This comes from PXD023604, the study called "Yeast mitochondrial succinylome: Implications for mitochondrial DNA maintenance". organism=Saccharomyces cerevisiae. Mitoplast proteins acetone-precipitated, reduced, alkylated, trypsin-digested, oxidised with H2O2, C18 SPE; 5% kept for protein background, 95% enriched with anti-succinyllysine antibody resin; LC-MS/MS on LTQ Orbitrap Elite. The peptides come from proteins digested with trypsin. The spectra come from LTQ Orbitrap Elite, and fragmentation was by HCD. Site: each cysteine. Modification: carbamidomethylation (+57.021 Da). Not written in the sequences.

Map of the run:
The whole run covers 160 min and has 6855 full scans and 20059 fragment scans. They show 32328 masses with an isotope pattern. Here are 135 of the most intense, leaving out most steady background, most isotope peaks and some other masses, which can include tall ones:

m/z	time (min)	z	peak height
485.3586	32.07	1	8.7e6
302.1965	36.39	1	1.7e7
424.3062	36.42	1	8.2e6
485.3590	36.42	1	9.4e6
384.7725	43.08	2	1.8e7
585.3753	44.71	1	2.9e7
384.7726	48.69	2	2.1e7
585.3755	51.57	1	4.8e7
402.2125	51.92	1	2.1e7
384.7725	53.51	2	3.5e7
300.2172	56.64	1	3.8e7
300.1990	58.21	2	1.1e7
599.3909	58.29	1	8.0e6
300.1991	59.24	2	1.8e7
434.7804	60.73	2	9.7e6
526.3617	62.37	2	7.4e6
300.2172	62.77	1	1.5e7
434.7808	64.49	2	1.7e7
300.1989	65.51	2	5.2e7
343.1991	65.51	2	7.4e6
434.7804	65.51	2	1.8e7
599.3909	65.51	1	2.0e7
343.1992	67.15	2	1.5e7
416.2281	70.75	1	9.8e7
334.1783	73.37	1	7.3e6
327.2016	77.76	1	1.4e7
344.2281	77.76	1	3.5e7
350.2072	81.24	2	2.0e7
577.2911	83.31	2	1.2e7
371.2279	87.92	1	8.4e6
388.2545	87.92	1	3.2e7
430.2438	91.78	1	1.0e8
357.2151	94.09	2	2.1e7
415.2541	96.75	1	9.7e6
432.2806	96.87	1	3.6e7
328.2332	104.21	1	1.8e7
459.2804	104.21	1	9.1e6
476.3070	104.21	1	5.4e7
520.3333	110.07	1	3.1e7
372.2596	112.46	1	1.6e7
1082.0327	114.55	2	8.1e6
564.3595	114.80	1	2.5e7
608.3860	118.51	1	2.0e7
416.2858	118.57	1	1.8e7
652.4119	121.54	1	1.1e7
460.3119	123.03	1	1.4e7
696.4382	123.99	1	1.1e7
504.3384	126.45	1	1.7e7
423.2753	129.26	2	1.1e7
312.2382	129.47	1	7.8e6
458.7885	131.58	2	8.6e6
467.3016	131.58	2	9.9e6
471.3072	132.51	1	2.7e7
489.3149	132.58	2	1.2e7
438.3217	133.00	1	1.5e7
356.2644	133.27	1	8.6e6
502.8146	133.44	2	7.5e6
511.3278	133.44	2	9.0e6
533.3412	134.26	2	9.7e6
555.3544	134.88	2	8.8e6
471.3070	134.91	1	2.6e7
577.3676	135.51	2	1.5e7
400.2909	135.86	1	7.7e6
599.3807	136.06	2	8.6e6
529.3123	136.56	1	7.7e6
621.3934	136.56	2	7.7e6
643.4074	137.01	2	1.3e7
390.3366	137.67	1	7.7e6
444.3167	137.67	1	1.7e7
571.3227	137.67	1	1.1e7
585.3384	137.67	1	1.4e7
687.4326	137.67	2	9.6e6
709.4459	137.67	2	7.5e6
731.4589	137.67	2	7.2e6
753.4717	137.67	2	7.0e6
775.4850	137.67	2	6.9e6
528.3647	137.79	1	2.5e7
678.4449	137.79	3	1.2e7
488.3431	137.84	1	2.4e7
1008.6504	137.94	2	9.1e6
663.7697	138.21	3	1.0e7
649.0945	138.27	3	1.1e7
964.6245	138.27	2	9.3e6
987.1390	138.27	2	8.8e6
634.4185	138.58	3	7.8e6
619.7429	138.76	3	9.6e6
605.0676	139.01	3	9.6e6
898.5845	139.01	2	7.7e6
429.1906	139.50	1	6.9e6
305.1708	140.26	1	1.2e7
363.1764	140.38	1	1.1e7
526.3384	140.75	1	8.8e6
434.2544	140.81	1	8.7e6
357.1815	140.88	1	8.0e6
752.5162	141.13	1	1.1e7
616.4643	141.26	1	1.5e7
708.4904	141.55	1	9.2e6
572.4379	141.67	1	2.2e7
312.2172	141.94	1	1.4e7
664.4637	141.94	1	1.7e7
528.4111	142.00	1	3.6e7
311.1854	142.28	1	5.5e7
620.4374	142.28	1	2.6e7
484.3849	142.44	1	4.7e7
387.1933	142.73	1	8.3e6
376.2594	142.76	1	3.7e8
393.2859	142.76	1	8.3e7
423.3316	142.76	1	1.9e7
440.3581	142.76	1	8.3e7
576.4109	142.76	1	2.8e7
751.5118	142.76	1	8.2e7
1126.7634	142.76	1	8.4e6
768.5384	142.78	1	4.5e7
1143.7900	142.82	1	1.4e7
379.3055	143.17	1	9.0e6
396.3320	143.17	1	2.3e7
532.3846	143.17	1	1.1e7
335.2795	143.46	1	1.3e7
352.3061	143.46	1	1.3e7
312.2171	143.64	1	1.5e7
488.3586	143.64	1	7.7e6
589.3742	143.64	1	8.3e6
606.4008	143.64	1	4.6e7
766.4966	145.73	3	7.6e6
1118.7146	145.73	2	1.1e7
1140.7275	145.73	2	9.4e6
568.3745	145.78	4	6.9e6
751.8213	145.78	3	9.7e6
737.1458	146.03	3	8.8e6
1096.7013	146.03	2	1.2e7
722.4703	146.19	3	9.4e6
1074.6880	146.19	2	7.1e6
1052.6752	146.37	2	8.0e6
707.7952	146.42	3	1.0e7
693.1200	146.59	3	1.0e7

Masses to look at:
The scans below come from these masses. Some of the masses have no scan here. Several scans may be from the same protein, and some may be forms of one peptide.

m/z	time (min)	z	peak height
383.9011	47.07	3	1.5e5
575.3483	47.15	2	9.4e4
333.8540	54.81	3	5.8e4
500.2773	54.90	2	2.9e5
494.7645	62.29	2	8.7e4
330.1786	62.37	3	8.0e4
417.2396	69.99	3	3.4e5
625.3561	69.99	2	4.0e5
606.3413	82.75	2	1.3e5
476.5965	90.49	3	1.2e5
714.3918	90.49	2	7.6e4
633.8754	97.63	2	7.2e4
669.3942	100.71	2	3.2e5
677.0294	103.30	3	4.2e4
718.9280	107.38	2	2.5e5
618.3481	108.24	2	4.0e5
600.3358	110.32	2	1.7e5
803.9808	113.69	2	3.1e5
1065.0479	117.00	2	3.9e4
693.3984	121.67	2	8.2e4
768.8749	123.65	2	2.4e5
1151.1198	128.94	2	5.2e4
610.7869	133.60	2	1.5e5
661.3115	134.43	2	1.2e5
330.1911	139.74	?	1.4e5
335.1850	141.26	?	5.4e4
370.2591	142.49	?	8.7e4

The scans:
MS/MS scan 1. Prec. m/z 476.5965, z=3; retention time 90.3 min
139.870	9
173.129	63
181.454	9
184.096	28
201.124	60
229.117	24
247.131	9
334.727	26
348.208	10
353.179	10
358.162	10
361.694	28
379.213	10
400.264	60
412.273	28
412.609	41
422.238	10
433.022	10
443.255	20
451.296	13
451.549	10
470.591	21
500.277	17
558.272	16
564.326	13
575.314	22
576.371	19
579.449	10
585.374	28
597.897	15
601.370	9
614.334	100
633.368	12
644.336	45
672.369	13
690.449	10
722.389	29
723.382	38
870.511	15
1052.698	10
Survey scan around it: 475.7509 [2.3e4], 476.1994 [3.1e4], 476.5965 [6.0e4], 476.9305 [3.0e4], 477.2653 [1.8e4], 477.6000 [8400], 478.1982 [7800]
Best match: TVK(+100.02)ELIEDPRK, near certain, 99%
From: Dihydrolipoyllysine-residue succinyltransferase component of 2-oxoglutarate dehydrogenase complex, mitochondrial (KGD2, P19262)
Identified fragments: 173.129 [a(2)] | 201.124 [b(2)] | 358.162 [K(+100.02)E internal] | 379.213 [y(6)^2] | 400.264 [y(3)] | 470.591 [parent-18^3] | 500.277 [y(8)^2] | 558.272 [b(4)] | 614.334 [y(9)^2] | 644.336 [y(5)] | 870.511 [y(7)]

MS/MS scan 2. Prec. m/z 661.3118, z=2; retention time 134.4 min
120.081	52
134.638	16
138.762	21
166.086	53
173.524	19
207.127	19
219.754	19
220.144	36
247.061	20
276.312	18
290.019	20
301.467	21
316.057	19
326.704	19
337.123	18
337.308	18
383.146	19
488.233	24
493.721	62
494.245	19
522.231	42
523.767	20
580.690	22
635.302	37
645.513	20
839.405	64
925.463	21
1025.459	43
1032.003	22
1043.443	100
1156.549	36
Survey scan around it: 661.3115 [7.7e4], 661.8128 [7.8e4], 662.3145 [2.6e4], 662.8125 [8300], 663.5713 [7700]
Best match: TGTK(+100.02)FGFM(+15.99)GLF, very likely, 90%
From: Dihydrolipoyllysine-residue succinyltransferase component of 2-oxoglutarate dehydrogenase complex, mitochondrial (KGD2, P19262)
Identified fragments: 120.081 [immonium F] | 166.086 [y(1)] | 488.233 [b(4)] | 493.721 [b(8)^2] | 522.231 [b(9)^2] | 635.302 [b(5)] | 839.405 [b(7)] | 1025.459 [b(9)-18] | 1043.443 [b(9)] | 1156.549 [b(10)]

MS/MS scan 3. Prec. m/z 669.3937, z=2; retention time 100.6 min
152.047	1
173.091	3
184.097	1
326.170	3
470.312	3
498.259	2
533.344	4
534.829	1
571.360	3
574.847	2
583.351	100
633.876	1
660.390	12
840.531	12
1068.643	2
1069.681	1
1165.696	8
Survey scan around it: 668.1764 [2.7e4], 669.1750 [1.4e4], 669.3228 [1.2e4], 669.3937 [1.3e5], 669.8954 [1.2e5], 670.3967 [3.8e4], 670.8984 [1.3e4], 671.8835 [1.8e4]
Best match: ATPK(+100.02)GLVTPVVR, very likely, 90%
From: Dihydrolipoyllysine-residue succinyltransferase component of 2-oxoglutarate dehydrogenase complex, mitochondrial (KGD2, P19262)
Identified fragments: 173.091 [b(2)] | 326.170 [b(6)-17^2] | 470.312 [y(4)] | 498.259 [b(4)] | 534.829 [y(9)^2] | 571.360 [y(5)] | 574.847 [y(10)-17^2] | 583.351 [y(10)^2] | 633.876 [y(11)^2] | 660.390 [parent-18^2] | 840.531 [y(8)] | 1068.643 [y(9)] | 1165.696 [y(10)]

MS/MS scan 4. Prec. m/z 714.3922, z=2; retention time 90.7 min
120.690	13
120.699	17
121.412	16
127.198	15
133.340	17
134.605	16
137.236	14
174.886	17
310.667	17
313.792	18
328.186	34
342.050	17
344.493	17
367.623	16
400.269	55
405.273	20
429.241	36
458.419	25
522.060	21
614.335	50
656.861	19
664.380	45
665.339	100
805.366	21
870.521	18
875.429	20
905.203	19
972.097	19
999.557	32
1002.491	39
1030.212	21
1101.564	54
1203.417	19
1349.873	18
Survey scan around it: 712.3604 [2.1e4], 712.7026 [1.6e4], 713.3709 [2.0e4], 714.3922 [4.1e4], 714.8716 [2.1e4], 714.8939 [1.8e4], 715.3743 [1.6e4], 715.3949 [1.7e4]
The same neutral mass as scan 1, at another charge and at about the same time. Recurring here: scan 1's y(3), y(7) and y(9)^2.
Best match: TVK(+100.02)ELIEDPRK, very likely, 90%
From: Dihydrolipoyllysine-residue succinyltransferase component of 2-oxoglutarate dehydrogenase complex, mitochondrial (KGD2, P19262)
Identified fragments: 400.269 [y(3)] | 429.241 [b(3)] | 614.335 [y(9)^2] | 870.521 [y(7)] | 999.557 [y(8)]

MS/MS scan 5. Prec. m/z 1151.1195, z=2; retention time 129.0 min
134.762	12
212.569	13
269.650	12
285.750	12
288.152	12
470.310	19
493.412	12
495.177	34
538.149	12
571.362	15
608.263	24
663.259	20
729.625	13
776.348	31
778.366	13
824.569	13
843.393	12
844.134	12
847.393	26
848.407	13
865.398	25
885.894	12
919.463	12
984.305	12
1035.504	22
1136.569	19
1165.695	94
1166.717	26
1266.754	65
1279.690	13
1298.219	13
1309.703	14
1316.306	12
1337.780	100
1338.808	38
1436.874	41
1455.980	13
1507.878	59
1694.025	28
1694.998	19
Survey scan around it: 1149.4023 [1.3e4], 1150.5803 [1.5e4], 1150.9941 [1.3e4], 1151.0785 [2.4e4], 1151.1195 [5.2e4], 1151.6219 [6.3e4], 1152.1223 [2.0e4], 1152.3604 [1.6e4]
Relative to scan 3, the neutral mass is about 963.45 Da heavier. Recurring here: that scan's y(4), y(5) and y(10).
Best match: DYTDISVAVATPK(+100.02)GLVTPVVR, very likely, 90%
From: Dihydrolipoyllysine-residue succinyltransferase component of 2-oxoglutarate dehydrogenase complex, mitochondrial (KGD2, P19262)
Identified fragments: 470.310 [y(4)] | 495.177 [b(4)] | 571.362 [y(5)] | 608.263 [b(5)] | 776.348 [b(7)-18] | 847.393 [b(8)-18] | 865.398 [b(8)] | 1035.504 [b(10)] | 1136.569 [b(11)] | 1165.695 [y(10)] | 1266.754 [y(11)] | 1337.780 [y(12)] | 1436.874 [y(13)] | 1507.878 [y(14)] | 1694.025 [y(16)]

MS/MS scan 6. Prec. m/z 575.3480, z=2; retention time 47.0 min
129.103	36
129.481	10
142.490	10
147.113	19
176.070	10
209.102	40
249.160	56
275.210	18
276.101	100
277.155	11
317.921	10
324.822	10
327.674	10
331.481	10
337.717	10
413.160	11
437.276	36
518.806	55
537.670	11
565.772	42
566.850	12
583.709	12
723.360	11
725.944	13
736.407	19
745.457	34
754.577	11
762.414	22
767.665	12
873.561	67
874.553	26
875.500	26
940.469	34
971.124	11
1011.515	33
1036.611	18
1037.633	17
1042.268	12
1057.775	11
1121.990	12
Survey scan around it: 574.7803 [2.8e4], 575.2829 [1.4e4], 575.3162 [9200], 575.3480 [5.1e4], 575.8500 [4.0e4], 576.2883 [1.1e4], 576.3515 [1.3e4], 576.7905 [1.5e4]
Best match: LYKDEIIKK, near certain, 98%
From: Dihydrolipoyllysine-residue succinyltransferase component of 2-oxoglutarate dehydrogenase complex, mitochondrial (KGD2, P19262)
Identified fragments: 129.103 [y(1)-18] | 147.113 [y(1)] | 249.160 [a(2)] | 275.210 [y(2)] | 277.155 [b(2)] | 437.276 [y(7)^2] | 518.806 [y(8)^2] | 745.457 [y(6)] | 762.414 [b(6)] | 873.561 [y(7)] | 875.500 [b(7)] | 1036.611 [y(8)]

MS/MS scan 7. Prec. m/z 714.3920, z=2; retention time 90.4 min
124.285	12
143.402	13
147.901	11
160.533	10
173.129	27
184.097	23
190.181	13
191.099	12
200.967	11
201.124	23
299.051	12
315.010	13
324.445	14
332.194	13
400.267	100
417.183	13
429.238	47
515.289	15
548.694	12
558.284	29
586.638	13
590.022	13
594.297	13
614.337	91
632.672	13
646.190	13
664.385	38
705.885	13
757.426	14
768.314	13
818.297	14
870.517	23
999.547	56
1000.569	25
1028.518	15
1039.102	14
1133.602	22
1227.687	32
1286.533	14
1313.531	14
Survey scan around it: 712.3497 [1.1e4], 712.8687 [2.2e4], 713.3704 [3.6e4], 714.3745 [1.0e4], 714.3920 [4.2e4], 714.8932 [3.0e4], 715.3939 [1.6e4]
The same precursor as scan 4 and at about the same time. Recurring here: that scan's b(3), y(3), y(7), y(8) and y(9)^2.
Best match: TVK(+100.02)ELIEDPRK, near certain, 99%
From: Dihydrolipoyllysine-residue succinyltransferase component of 2-oxoglutarate dehydrogenase complex, mitochondrial (KGD2, P19262)
Identified fragments: 173.129 [a(2)] | 201.124 [b(2)] | 400.267 [y(3)] | 429.238 [b(3)] | 515.289 [y(4)] | 558.284 [b(4)] | 614.337 [y(9)^2] | 705.885 [parent-17^2] | 757.426 [y(6)] | 870.517 [y(7)] | 999.547 [y(8)] | 1028.518 [b(8)] | 1227.687 [y(9)]

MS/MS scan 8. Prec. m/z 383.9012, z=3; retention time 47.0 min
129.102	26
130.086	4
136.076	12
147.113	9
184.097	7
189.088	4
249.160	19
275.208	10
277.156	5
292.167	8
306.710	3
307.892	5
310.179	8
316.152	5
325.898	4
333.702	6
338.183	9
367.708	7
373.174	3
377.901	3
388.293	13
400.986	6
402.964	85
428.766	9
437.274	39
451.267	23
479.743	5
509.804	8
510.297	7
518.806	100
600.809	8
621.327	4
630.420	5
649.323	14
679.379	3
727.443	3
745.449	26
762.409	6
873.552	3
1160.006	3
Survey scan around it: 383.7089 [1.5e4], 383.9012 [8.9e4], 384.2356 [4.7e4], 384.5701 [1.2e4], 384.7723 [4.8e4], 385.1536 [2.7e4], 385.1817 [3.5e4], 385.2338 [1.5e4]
The same neutral mass as scan 6, at another charge and at about the same time. Recurring here: that scan's b(2), b(6), y(1), y(2), y(6), y(7), y(7)^2 and y(8)^2.
Best match: LYKDEIIKK, near certain, 99%
From: Dihydrolipoyllysine-residue succinyltransferase component of 2-oxoglutarate dehydrogenase complex, mitochondrial (KGD2, P19262)
Identified fragments: 129.102 [y(1)-18] | 130.086 [y(1)-17] | 136.076 [immonium Y] | 147.113 [y(1)] | 249.160 [a(2)] | 275.208 [y(2)] | 277.156 [b(2)] | 292.167 [YK internal] | 306.710 [y(5)-18^2] | 373.174 [KDE internal] | 377.901 [parent-18^3] | 388.293 [y(3)] | 428.766 [y(7)-17^2] | 437.274 [y(7)^2] | 509.804 [y(8)-18^2] | 510.297 [y(8)-17^2] | 518.806 [y(8)^2] | 621.327 [a(5)] | 630.420 [y(5)] | 649.323 [b(5)] | 727.443 [y(6)-18] | 745.449 [y(6)] | 762.409 [b(6)] | 873.552 [y(7)]

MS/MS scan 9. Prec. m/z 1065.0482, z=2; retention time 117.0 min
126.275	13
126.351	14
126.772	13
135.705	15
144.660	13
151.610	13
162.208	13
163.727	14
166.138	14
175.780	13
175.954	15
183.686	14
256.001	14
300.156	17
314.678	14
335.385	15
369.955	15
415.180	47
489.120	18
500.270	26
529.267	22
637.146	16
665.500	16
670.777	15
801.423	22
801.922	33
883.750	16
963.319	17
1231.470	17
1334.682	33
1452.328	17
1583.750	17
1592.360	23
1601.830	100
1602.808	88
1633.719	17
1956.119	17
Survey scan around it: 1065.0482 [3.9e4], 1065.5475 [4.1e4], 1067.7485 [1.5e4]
Best match: AK(+100.02)DIPAVNGAIEGDQIVYR, toss-up, 40%
From: Dihydrolipoyllysine-residue succinyltransferase component of 2-oxoglutarate dehydrogenase complex, mitochondrial (KGD2, P19262), if the peptide is right
Identified fragments: 300.156 [b(2)] | 415.180 [b(3)] | 801.423 [y(15)^2] | 801.922 [y(15)^2 13C] | 1334.682 [y(12)] | 1601.830 [y(15)]

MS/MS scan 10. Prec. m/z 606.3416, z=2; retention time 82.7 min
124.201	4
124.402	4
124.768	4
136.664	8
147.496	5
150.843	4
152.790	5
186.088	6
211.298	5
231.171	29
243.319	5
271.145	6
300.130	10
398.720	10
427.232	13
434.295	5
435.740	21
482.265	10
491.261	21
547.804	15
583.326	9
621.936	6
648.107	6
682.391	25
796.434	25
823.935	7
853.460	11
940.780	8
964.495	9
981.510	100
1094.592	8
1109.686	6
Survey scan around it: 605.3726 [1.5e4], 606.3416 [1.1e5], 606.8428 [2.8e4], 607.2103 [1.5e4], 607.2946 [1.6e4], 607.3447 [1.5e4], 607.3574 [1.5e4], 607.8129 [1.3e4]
Best match: ERPVTVNGQIV, near certain, 99%
From: Dihydrolipoyllysine-residue succinyltransferase component of 2-oxoglutarate dehydrogenase complex, mitochondrial (KGD2, P19262)
Identified fragments: 186.088 [GQ internal] | 231.171 [y(2)] | 300.130 [NGQ internal] | 398.720 [b(7)^2] | 427.232 [b(8)^2] | 491.261 [b(9)^2] | 547.804 [b(10)^2] | 583.326 [b(5)] | 682.391 [b(6)] | 796.434 [b(7)] | 853.460 [b(8)] | 964.495 [b(9)-17] | 981.510 [b(9)] | 1094.592 [b(10)]

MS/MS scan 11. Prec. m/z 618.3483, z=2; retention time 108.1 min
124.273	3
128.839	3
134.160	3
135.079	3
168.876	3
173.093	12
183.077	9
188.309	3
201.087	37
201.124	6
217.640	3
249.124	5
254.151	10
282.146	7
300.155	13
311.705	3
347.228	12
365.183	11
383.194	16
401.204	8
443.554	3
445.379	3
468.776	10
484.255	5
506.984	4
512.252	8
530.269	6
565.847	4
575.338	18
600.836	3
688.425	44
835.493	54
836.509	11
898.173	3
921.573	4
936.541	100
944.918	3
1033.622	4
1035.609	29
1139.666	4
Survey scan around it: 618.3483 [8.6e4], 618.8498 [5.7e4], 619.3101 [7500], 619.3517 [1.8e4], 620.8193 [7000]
Best match: EAVTFLK(+100.02)TVK, very likely, 95%
From: Dihydrolipoyllysine-residue succinyltransferase component of 2-oxoglutarate dehydrogenase complex, mitochondrial (KGD2, P19262)
Identified fragments: 173.093 [a(2)] | 183.077 [b(2)-18] | 201.087 [b(2)] | 201.124 [VT internal] | 249.124 [TF internal] | 282.146 [b(3)-18] | 300.155 [b(3)] | 347.228 [y(3)] | 383.194 [b(4)-18] | 401.204 [b(4)] | 468.776 [y(7)^2] | 575.338 [y(4)] | 688.425 [y(5)] | 835.493 [y(6)] | 936.541 [y(7)] | 1035.609 [y(8)]

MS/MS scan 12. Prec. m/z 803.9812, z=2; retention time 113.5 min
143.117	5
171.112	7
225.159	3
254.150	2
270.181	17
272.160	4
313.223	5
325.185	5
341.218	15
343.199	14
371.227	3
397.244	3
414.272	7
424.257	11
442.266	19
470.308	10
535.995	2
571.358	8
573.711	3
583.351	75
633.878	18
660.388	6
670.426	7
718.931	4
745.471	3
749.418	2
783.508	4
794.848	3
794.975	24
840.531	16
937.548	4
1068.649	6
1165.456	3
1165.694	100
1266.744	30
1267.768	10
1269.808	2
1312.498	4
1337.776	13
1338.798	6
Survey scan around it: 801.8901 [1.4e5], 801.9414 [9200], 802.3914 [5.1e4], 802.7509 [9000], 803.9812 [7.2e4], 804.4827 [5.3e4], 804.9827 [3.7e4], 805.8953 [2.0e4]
Compared with scan 3, the neutral mass is about 269.17 Da heavier. The peaks in common include that scan's y(4), y(5), y(8), y(9), y(10), y(10)^2 and y(11)^2. Moved by the same mass: scan 3's b(2) to 442.266 (b(5) here).
Best match: VAVATPK(+100.02)GLVTPVVR, very likely, 90%
From: Dihydrolipoyllysine-residue succinyltransferase component of 2-oxoglutarate dehydrogenase complex, mitochondrial (KGD2, P19262)
Identified fragments: 143.117 [a(2)] | 171.112 [b(2)] | 254.150 [VAT-18 internal] | 270.181 [b(3)] | 272.160 [VAT internal] | 313.223 [a(4)] | 341.218 [b(4)] | 343.199 [AVAT internal] | 371.227 [GLVT internal] | 397.244 [VTPV internal] | 414.272 [a(5)] | 424.257 [b(5)-18] | 442.266 [b(5)] | 470.308 [y(4)] | 571.358 [y(5)] | 583.351 [y(10)^2] | 633.878 [y(11)^2] | 660.388 [y(12)-18^2] | 670.426 [y(6)] | 718.931 [y(13)^2] | 749.418 [b(7)-18] | 783.508 [y(7)] | 794.975 [parent-18^2] | 840.531 [y(8)] | 937.548 [b(9)] | 1068.649 [y(9)] | 1165.694 [y(10)] | 1266.744 [y(11)] | 1337.776 [y(12)]

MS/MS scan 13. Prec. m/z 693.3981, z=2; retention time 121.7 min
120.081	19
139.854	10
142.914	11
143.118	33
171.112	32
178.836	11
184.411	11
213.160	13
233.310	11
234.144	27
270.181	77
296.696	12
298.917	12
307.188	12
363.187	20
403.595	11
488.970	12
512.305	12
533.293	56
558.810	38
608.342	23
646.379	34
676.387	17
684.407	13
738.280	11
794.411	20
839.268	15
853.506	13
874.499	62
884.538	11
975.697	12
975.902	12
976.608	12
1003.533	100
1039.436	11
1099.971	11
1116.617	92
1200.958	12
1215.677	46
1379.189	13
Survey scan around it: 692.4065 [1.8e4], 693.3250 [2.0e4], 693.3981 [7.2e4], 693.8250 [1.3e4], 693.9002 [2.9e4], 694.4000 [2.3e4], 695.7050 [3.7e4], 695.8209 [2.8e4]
Best match: GIVLEK(+100.02)LGIESK, near certain, 99%
From: Small ribosomal subunit protein uS12A (RPS23A, P0CX29)
Identified fragments: 143.118 [a(2)] | 171.112 [b(2)] | 213.160 [IV internal] | 234.144 [y(2)] | 270.181 [b(3)] | 363.187 [y(3)] | 512.305 [b(5)] | 533.293 [y(5)] | 558.810 [y(9)^2] | 608.342 [y(10)^2] | 646.379 [y(6)] | 853.506 [b(7)] | 874.499 [y(7)] | 1003.533 [y(8)] | 1116.617 [y(9)] | 1215.677 [y(10)]

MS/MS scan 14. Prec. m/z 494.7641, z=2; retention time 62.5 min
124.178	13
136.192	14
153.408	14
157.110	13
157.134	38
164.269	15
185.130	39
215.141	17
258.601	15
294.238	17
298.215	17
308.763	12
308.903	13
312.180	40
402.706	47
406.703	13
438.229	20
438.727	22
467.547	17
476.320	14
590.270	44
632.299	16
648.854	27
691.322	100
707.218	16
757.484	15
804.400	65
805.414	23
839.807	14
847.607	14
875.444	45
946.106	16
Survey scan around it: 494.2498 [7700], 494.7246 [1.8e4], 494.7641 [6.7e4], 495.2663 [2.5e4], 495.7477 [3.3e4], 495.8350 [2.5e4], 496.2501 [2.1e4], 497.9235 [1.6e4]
Best match: LALTYDHR, near certain, 99%
From: Dihydrolipoyllysine-residue succinyltransferase component of 2-oxoglutarate dehydrogenase complex, mitochondrial (KGD2, P19262)
Identified fragments: 157.110 [y(1)-18] | 157.134 [a(2)] | 185.130 [b(2)] | 215.141 [LT internal] | 298.215 [b(3)] | 312.180 [y(2)] | 402.706 [y(6)^2] | 438.229 [y(7)^2] | 438.727 [y(7)^2 13C] | 590.270 [y(4)] | 691.322 [y(5)] | 804.400 [y(6)] | 875.444 [y(7)]

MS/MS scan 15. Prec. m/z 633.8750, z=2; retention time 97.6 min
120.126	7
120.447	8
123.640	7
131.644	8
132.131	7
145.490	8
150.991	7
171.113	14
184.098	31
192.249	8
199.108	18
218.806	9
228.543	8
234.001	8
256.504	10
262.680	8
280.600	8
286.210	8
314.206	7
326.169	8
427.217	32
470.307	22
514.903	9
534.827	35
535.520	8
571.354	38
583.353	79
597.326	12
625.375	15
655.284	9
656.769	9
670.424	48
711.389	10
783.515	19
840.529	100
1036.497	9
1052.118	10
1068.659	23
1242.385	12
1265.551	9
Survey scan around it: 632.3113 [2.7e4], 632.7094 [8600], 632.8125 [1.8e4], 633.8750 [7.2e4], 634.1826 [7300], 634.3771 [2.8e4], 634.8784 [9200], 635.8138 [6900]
Against scan 3, this peptide measures about 71.04 Da lighter. The peaks in common include scan 3's y(4), y(5), y(8), y(9), y(9)^2 and y(10)^2. Shifted by that mass: scan 3's b(4) to 427.217 (b(3) here).
Best match: TPK(+100.02)GLVTPVVR, very likely, 90%
From: Dihydrolipoyllysine-residue succinyltransferase component of 2-oxoglutarate dehydrogenase complex, mitochondrial (KGD2, P19262)
Identified fragments: 171.113 [a(2)] | 199.108 [b(2)] | 314.206 [LVT internal] | 326.169 [PK(+100.02) internal] | 427.217 [b(3)] | 470.307 [y(4)] | 534.827 [y(9)^2] | 571.354 [y(5)] | 583.353 [y(10)^2] | 597.326 [b(5)] | 670.424 [y(6)] | 783.515 [y(7)] | 840.529 [y(8)] | 1068.659 [y(9)]

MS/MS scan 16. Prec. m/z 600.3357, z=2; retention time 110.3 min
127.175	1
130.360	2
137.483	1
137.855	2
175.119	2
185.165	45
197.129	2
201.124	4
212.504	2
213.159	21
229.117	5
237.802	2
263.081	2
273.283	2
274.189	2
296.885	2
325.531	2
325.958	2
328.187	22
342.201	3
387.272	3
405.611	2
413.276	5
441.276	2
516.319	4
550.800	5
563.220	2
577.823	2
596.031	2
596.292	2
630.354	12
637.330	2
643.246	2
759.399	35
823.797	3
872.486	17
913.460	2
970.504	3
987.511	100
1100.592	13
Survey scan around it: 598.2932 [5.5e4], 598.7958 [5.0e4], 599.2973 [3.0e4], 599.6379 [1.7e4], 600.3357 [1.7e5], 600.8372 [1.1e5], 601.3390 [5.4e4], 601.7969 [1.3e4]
Best match: VLDIENEIVR, near certain, 99%
From: Dihydrolipoyllysine-residue succinyltransferase component of 2-oxoglutarate dehydrogenase complex, mitochondrial (KGD2, P19262)
Identified fragments: 175.119 [y(1)] | 185.165 [a(2)] | 201.124 [LD-28 internal] | 213.159 [b(2)] | 229.117 [LD internal] | 274.189 [y(2)] | 328.187 [b(3)] | 342.201 [LDI internal] | 387.272 [y(3)] | 413.276 [a(4)] | 441.276 [b(4)] | 516.319 [y(4)] | 550.800 [y(9)^2] | 630.354 [y(5)] | 759.399 [y(6)] | 872.486 [y(7)] | 987.511 [y(8)] | 1100.592 [y(9)]

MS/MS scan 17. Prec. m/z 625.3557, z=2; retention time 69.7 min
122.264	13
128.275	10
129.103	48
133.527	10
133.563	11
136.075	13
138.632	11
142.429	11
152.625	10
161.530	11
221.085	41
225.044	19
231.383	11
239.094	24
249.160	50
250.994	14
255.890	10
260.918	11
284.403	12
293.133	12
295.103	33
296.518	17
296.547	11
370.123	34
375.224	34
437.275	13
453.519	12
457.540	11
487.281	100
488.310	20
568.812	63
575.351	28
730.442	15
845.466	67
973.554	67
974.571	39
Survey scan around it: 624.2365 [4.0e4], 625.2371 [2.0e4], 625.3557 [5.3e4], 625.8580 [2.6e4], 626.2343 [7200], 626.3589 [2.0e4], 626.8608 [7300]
Against scan 8, this peptide measures about 100.02 Da heavier. Shifted by that mass: that scan's y(2) to 375.224, y(3) to 488.310, y(5) to 730.442, y(6) to 845.466, y(7) to 973.554.
Best match: LYKDEIIK(+100.02)K, very likely, 95%
From: Dihydrolipoyllysine-residue succinyltransferase component of 2-oxoglutarate dehydrogenase complex, mitochondrial (KGD2, P19262)
Identified fragments: 129.103 [y(1)-18] | 136.075 [immonium Y] | 249.160 [a(2)] | 375.224 [y(2)] | 487.281 [y(7)^2] | 488.310 [y(3)] | 568.812 [y(8)^2] | 730.442 [y(5)] | 845.466 [y(6)] | 973.554 [y(7)]

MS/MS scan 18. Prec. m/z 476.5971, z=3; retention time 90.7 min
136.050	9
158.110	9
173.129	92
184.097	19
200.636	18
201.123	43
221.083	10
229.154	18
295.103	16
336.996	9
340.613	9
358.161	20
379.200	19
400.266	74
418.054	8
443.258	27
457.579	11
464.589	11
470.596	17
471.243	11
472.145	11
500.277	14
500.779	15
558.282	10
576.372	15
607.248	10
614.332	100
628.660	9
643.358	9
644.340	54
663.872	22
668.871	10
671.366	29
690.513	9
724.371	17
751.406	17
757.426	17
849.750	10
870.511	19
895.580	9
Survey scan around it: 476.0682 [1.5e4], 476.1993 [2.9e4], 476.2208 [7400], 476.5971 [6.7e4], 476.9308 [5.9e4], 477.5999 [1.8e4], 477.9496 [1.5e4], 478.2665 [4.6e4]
The same neutral mass as scan 7, in a different charge state and at about the same time. Recurring here: scan 7's b(2), b(4), y(3), y(6), y(7) and y(9)^2.
Best match: TVK(+100.02)ELIEDPRK, near certain, 99%
From: Dihydrolipoyllysine-residue succinyltransferase component of 2-oxoglutarate dehydrogenase complex, mitochondrial (KGD2, P19262)
Identified fragments: 173.129 [a(2)] | 200.636 [y(3)^2] | 201.123 [b(2)] | 358.161 [K(+100.02)E internal] | 400.266 [y(3)] | 470.596 [parent-18^3] | 500.277 [y(8)^2] | 500.779 [y(8)^2 13C] | 558.282 [b(4)] | 614.332 [y(9)^2] | 644.340 [y(5)] | 663.872 [y(10)^2] | 671.366 [b(5)] | 757.426 [y(6)] | 870.511 [y(7)]

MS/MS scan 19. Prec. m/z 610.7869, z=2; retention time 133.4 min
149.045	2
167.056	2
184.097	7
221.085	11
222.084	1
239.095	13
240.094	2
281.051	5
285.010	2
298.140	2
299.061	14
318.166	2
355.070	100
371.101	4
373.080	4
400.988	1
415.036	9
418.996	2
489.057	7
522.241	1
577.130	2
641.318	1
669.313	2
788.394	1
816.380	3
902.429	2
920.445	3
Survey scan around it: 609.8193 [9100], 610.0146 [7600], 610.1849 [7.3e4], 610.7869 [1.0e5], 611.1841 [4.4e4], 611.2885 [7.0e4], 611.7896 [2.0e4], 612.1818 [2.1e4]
Best match: FGFM(+15.99)GLFSK(+100.02)A, toss-up, 40%
From: Dihydrolipoyllysine-residue succinyltransferase component of 2-oxoglutarate dehydrogenase complex, mitochondrial (KGD2, P19262), if the peptide is right
Identified fragments: 318.166 [y(2)] | 669.313 [b(6)] | 816.380 [b(7)]

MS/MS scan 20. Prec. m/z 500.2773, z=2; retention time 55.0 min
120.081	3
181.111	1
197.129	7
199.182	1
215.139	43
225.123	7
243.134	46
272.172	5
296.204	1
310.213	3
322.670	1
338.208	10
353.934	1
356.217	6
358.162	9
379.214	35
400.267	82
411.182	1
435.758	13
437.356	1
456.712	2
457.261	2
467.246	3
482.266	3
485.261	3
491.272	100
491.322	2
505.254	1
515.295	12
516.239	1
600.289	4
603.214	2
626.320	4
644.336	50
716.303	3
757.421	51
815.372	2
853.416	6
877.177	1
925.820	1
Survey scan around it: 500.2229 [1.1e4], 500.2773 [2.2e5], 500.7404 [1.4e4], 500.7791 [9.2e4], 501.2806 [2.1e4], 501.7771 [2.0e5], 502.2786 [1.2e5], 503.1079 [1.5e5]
Compared with scan 1, the neutral mass is about 428.23 Da lighter. Recurring here: scan 1's y(3), y(5) and y(6)^2.
Best match: ELIEDPRK, near certain, 99%
From: Dihydrolipoyllysine-residue succinyltransferase component of 2-oxoglutarate dehydrogenase complex, mitochondrial (KGD2, P19262)
Identified fragments: 215.139 [a(2)] | 225.123 [b(2)-18] | 243.134 [b(2)] | 322.670 [y(5)^2] | 338.208 [b(3)-18] | 356.217 [b(3)] | 358.162 [IED internal] | 379.214 [y(6)^2] | 400.267 [y(3)] | 435.758 [y(7)^2] | 467.246 [b(4)-18] | 485.261 [b(4)] | 491.272 [parent-18^2] | 515.295 [y(4)] | 600.289 [b(5)] | 626.320 [y(5)-18] | 644.336 [y(5)] | 757.421 [y(6)]

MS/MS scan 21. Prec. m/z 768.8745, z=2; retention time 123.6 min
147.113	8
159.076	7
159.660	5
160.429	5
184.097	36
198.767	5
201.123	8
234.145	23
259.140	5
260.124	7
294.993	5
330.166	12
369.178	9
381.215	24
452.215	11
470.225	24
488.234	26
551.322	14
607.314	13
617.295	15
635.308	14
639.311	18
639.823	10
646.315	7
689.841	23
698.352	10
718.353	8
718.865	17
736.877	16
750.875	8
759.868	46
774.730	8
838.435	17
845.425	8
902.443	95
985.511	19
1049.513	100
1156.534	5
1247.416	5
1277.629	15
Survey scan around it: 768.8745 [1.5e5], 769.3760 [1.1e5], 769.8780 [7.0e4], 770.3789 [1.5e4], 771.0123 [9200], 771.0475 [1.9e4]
Against scan 2, the neutral mass is about 215.13 Da heavier. Shared peaks include that scan's b(4), b(5) and b(10). Shifted by that mass: scan 2's y(1) to 381.215 (y(3) here).
Best match: TGTK(+100.02)FGFM(+15.99)GLFSK, near certain, 99%
From: Dihydrolipoyllysine-residue succinyltransferase component of 2-oxoglutarate dehydrogenase complex, mitochondrial (KGD2, P19262)
Identified fragments: 147.113 [y(1)] | 159.076 [b(2)] | 234.145 [y(2)] | 260.124 [b(3)] | 330.166 [TK(+100.02) internal] | 381.215 [y(3)] | 470.225 [b(4)-18] | 488.234 [b(4)] | 551.322 [y(5)] | 607.314 [y(10)-64^2] | 617.295 [b(5)-18] | 635.308 [b(5)] | 639.311 [y(10)^2] | 689.841 [y(11)^2] | 698.352 [y(6)] | 718.353 [y(12)^2] | 736.877 [parent-64^2] | 759.868 [parent-18^2] | 845.425 [y(7)] | 902.443 [y(8)] | 985.511 [y(9)-64] | 1049.513 [y(9)] | 1156.534 [b(10)] | 1277.629 [y(10)]

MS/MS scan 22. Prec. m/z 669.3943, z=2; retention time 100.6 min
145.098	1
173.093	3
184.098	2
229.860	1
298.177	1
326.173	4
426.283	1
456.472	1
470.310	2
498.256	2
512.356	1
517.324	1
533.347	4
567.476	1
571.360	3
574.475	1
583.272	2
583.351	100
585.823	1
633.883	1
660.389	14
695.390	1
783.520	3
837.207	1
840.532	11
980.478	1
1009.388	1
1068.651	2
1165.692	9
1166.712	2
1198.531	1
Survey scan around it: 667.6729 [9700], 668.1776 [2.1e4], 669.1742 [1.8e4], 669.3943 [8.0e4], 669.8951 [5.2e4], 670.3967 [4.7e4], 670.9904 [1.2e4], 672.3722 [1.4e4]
Same precursor as scan 3 and at about the same time. Shared peaks include that scan's b(4), y(4), y(5), y(8), y(9), y(10), y(10)^2 and y(11)^2.
Best match: ATPK(+100.02)GLVTPVVR, very likely, 90%
From: Dihydrolipoyllysine-residue succinyltransferase component of 2-oxoglutarate dehydrogenase complex, mitochondrial (KGD2, P19262)
Identified fragments: 145.098 [a(2)] | 173.093 [b(2)] | 298.177 [VTP internal] | 326.173 [b(6)-17^2] | 470.310 [y(4)] | 498.256 [b(4)] | 571.360 [y(5)] | 583.351 [y(10)^2] | 633.883 [y(11)^2] | 660.389 [parent-18^2] | 783.520 [y(7)] | 840.532 [y(8)] | 1068.651 [y(9)] | 1165.692 [y(10)]

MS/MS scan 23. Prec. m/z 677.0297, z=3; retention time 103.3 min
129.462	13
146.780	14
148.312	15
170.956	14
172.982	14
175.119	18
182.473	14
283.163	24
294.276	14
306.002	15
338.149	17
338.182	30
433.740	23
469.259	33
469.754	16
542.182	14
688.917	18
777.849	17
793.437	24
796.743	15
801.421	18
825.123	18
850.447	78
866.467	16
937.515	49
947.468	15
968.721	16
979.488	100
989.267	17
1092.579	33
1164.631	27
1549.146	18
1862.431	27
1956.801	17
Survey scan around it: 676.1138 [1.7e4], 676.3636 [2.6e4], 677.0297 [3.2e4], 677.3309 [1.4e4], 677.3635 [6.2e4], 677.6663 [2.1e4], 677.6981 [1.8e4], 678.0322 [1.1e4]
Best match: AKDIPAVNGAIEGDQIVYR, very likely, 90%
From: Dihydrolipoyllysine-residue succinyltransferase component of 2-oxoglutarate dehydrogenase complex, mitochondrial (KGD2, P19262)
Identified fragments: 175.119 [y(1)] | 338.182 [y(2)] | 433.740 [b(9)^2] | 469.259 [b(10)^2] | 801.421 [y(15)^2] | 850.447 [y(7)] | 866.467 [b(9)] | 937.515 [b(10)] | 979.488 [y(8)] | 1092.579 [y(9)]

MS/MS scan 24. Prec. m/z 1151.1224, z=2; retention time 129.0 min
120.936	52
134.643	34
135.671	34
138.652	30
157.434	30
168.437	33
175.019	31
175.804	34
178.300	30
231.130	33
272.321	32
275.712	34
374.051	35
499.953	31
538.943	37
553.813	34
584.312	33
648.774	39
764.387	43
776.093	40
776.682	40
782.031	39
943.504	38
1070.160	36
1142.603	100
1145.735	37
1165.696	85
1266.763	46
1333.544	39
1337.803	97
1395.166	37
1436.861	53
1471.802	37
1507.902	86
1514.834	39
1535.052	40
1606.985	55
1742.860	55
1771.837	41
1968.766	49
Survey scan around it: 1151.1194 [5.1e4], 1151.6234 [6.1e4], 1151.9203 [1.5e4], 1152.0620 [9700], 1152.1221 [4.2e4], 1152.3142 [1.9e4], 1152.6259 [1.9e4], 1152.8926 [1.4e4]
The same precursor as scan 5 and at about the same time. The peaks in common include that scan's y(10), y(11), y(12), y(13) and y(14).
Best match: DYTDISVAVATPK(+100.02)GLVTPVVR, very likely, 90%
From: Dihydrolipoyllysine-residue succinyltransferase component of 2-oxoglutarate dehydrogenase complex, mitochondrial (KGD2, P19262)
Identified fragments: 1142.603 [parent-17^2] | 1165.696 [y(10)] | 1266.763 [y(11)] | 1337.803 [y(12)] | 1436.861 [y(13)] | 1507.902 [y(14)] | 1606.985 [y(15)]

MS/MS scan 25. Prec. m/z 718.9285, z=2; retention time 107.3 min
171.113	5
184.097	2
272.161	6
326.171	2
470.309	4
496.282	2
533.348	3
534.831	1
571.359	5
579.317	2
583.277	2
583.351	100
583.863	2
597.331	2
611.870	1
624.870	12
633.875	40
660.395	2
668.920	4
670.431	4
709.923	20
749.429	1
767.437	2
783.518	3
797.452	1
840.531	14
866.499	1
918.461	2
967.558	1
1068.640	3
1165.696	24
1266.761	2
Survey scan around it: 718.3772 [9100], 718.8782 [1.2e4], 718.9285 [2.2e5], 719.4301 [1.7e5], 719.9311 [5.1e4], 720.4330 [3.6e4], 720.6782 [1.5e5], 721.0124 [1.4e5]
Against scan 22, this peptide measures about 99.07 Da heavier. The peaks in common include that scan's y(4), y(5), y(7), y(8), y(9), y(10), y(10)^2 and y(11)^2. Moved by the same mass: scan 22's b(2) to 272.161 (b(3) here), b(4) to 597.331 (b(5) here).
Best match: VATPK(+100.02)GLVTPVVR, very likely, 90%
From: Dihydrolipoyllysine-residue succinyltransferase component of 2-oxoglutarate dehydrogenase complex, mitochondrial (KGD2, P19262)
Identified fragments: 171.113 [b(2)] | 272.161 [b(3)] | 326.171 [PK(+100.02) internal] | 470.309 [y(4)] | 534.831 [y(9)^2] | 571.359 [y(5)] | 579.317 [b(5)-18] | 583.351 [y(10)^2] | 597.331 [b(5)] | 624.870 [y(11)-18^2] | 633.875 [y(11)^2] | 660.395 [y(12)-18^2] | 670.431 [y(6)] | 709.923 [parent-18^2] | 749.429 [b(7)-18] | 767.437 [b(7)] | 783.518 [y(7)] | 840.531 [y(8)] | 866.499 [b(8)] | 967.558 [b(9)] | 1068.640 [y(9)] | 1165.696 [y(10)] | 1266.761 [y(11)]

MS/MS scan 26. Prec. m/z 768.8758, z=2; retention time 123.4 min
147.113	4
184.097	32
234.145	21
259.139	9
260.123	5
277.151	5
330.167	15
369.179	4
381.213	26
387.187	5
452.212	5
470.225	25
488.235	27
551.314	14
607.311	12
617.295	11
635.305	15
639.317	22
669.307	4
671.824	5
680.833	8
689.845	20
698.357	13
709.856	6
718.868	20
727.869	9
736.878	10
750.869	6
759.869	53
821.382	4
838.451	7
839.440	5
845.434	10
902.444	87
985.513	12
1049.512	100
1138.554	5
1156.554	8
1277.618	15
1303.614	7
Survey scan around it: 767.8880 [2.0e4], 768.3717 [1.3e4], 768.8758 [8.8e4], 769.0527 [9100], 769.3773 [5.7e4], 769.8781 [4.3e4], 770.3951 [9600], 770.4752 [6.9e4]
The same precursor as scan 21 and at about the same time. The peaks in common include scan 21's y(5), y(6), y(7), y(8), y(9), y(10), y(10)^2 and y(11)^2.
Best match: TGTK(+100.02)FGFM(+15.99)GLFSK, near certain, 99%
From: Dihydrolipoyllysine-residue succinyltransferase component of 2-oxoglutarate dehydrogenase complex, mitochondrial (KGD2, P19262)
Identified fragments: 147.113 [y(1)] | 234.145 [y(2)] | 260.123 [b(3)] | 330.167 [TK(+100.02) internal] | 369.179 [GTK(+100.02)-18 internal] | 381.213 [y(3)] | 387.187 [GTK(+100.02) internal] | 470.225 [b(4)-18] | 488.235 [b(4)] | 551.314 [y(5)] | 607.311 [a(5)] | 617.295 [b(5)-18] | 635.305 [b(5)] | 639.317 [y(10)^2] | 680.833 [y(11)-18^2] | 689.845 [y(11)^2] | 698.357 [y(6)] | 736.878 [parent-64^2] | 759.869 [parent-18^2] | 821.382 [b(7)-18] | 838.451 [y(8)-64] | 845.434 [y(7)] | 902.444 [y(8)] | 985.513 [y(9)-64] | 1049.512 [y(9)] | 1156.554 [b(10)] | 1277.618 [y(10)] | 1303.614 [b(11)]

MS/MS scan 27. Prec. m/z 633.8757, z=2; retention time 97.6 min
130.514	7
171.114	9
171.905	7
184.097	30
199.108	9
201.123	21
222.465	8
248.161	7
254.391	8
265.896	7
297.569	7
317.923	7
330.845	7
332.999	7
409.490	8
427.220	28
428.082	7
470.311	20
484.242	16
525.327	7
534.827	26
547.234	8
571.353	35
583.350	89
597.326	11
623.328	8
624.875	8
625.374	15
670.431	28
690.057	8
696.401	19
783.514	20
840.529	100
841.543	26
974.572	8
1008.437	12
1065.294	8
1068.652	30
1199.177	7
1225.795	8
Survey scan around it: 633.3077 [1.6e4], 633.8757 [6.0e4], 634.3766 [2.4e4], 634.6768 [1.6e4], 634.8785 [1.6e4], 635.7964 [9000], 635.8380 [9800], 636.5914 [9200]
Same precursor as scan 15 and at about the same time. Shared peaks include that scan's y(4), y(5), y(6), y(7), y(8), y(9), y(9)^2 and y(10)^2.
Best match: TPK(+100.02)GLVTPVVR, very likely, 90%
From: Dihydrolipoyllysine-residue succinyltransferase component of 2-oxoglutarate dehydrogenase complex, mitochondrial (KGD2, P19262)
Identified fragments: 171.114 [a(2)] | 199.108 [b(2)] | 201.123 [VT internal] | 427.220 [b(3)] | 470.311 [y(4)] | 484.242 [b(4)] | 534.827 [y(9)^2] | 571.353 [y(5)] | 583.350 [y(10)^2] | 597.326 [b(5)] | 624.875 [parent-18^2] | 670.431 [y(6)] | 696.401 [b(6)] | 783.514 [y(7)] | 840.529 [y(8)] | 1068.652 [y(9)]

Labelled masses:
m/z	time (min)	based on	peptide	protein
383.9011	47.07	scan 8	LYKDEIIKK	KGD2
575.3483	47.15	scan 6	LYKDEIIKK	KGD2
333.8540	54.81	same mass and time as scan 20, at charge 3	ELIEDPRK	KGD2
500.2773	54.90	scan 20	ELIEDPRK	KGD2
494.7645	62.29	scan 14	LALTYDHR	KGD2
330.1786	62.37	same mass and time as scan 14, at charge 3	LALTYDHR	KGD2
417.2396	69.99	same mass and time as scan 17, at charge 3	LYKDEIIK(+100.02)K	KGD2
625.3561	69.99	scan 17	LYKDEIIK(+100.02)K	KGD2
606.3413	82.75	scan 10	ERPVTVNGQIV	KGD2
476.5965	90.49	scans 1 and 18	TVK(+100.02)ELIEDPRK	KGD2
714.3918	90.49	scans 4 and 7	TVK(+100.02)ELIEDPRK	KGD2
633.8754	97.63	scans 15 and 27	TPK(+100.02)GLVTPVVR	KGD2
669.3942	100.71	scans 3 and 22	ATPK(+100.02)GLVTPVVR	KGD2
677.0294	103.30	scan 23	AKDIPAVNGAIEGDQIVYR	KGD2
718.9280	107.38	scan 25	VATPK(+100.02)GLVTPVVR	KGD2
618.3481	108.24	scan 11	EAVTFLK(+100.02)TVK	KGD2
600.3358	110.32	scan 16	VLDIENEIVR	KGD2
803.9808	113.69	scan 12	VAVATPK(+100.02)GLVTPVVR	KGD2
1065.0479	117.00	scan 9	AK(+100.02)DIPAVNGAIEGDQIVYR (only a guess)	KGD2, if the peptide is right
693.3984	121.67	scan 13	GIVLEK(+100.02)LGIESK	RPS23A
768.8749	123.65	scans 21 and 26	TGTK(+100.02)FGFM(+15.99)GLFSK	KGD2
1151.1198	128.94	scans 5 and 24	DYTDISVAVATPK(+100.02)GLVTPVVR	KGD2
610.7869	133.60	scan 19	FGFM(+15.99)GLFSK(+100.02)A (only a guess)	KGD2, if the peptide is right
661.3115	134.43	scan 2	TGTK(+100.02)FGFM(+15.99)GLF	KGD2
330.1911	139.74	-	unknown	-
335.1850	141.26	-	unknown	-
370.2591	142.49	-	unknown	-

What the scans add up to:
- Scans 1, 2, 3, 4, 5, 6, 7, 8, 10, 11, 12, 14, 15, 16, 17, 18, 20, 21, 22, 23, 24, 25, 26 and 27: 15 peptides of Dihydrolipoyllysine-residue succinyltransferase component of 2-oxoglutarate dehydrogenase complex, mitochondrial (KGD2, P19262). These scans cover residues 278-299, 305-344, 351-360, 412-422, 429-436 and 442-459 of its 463 residues. Scans 9 and 19 may belong here too.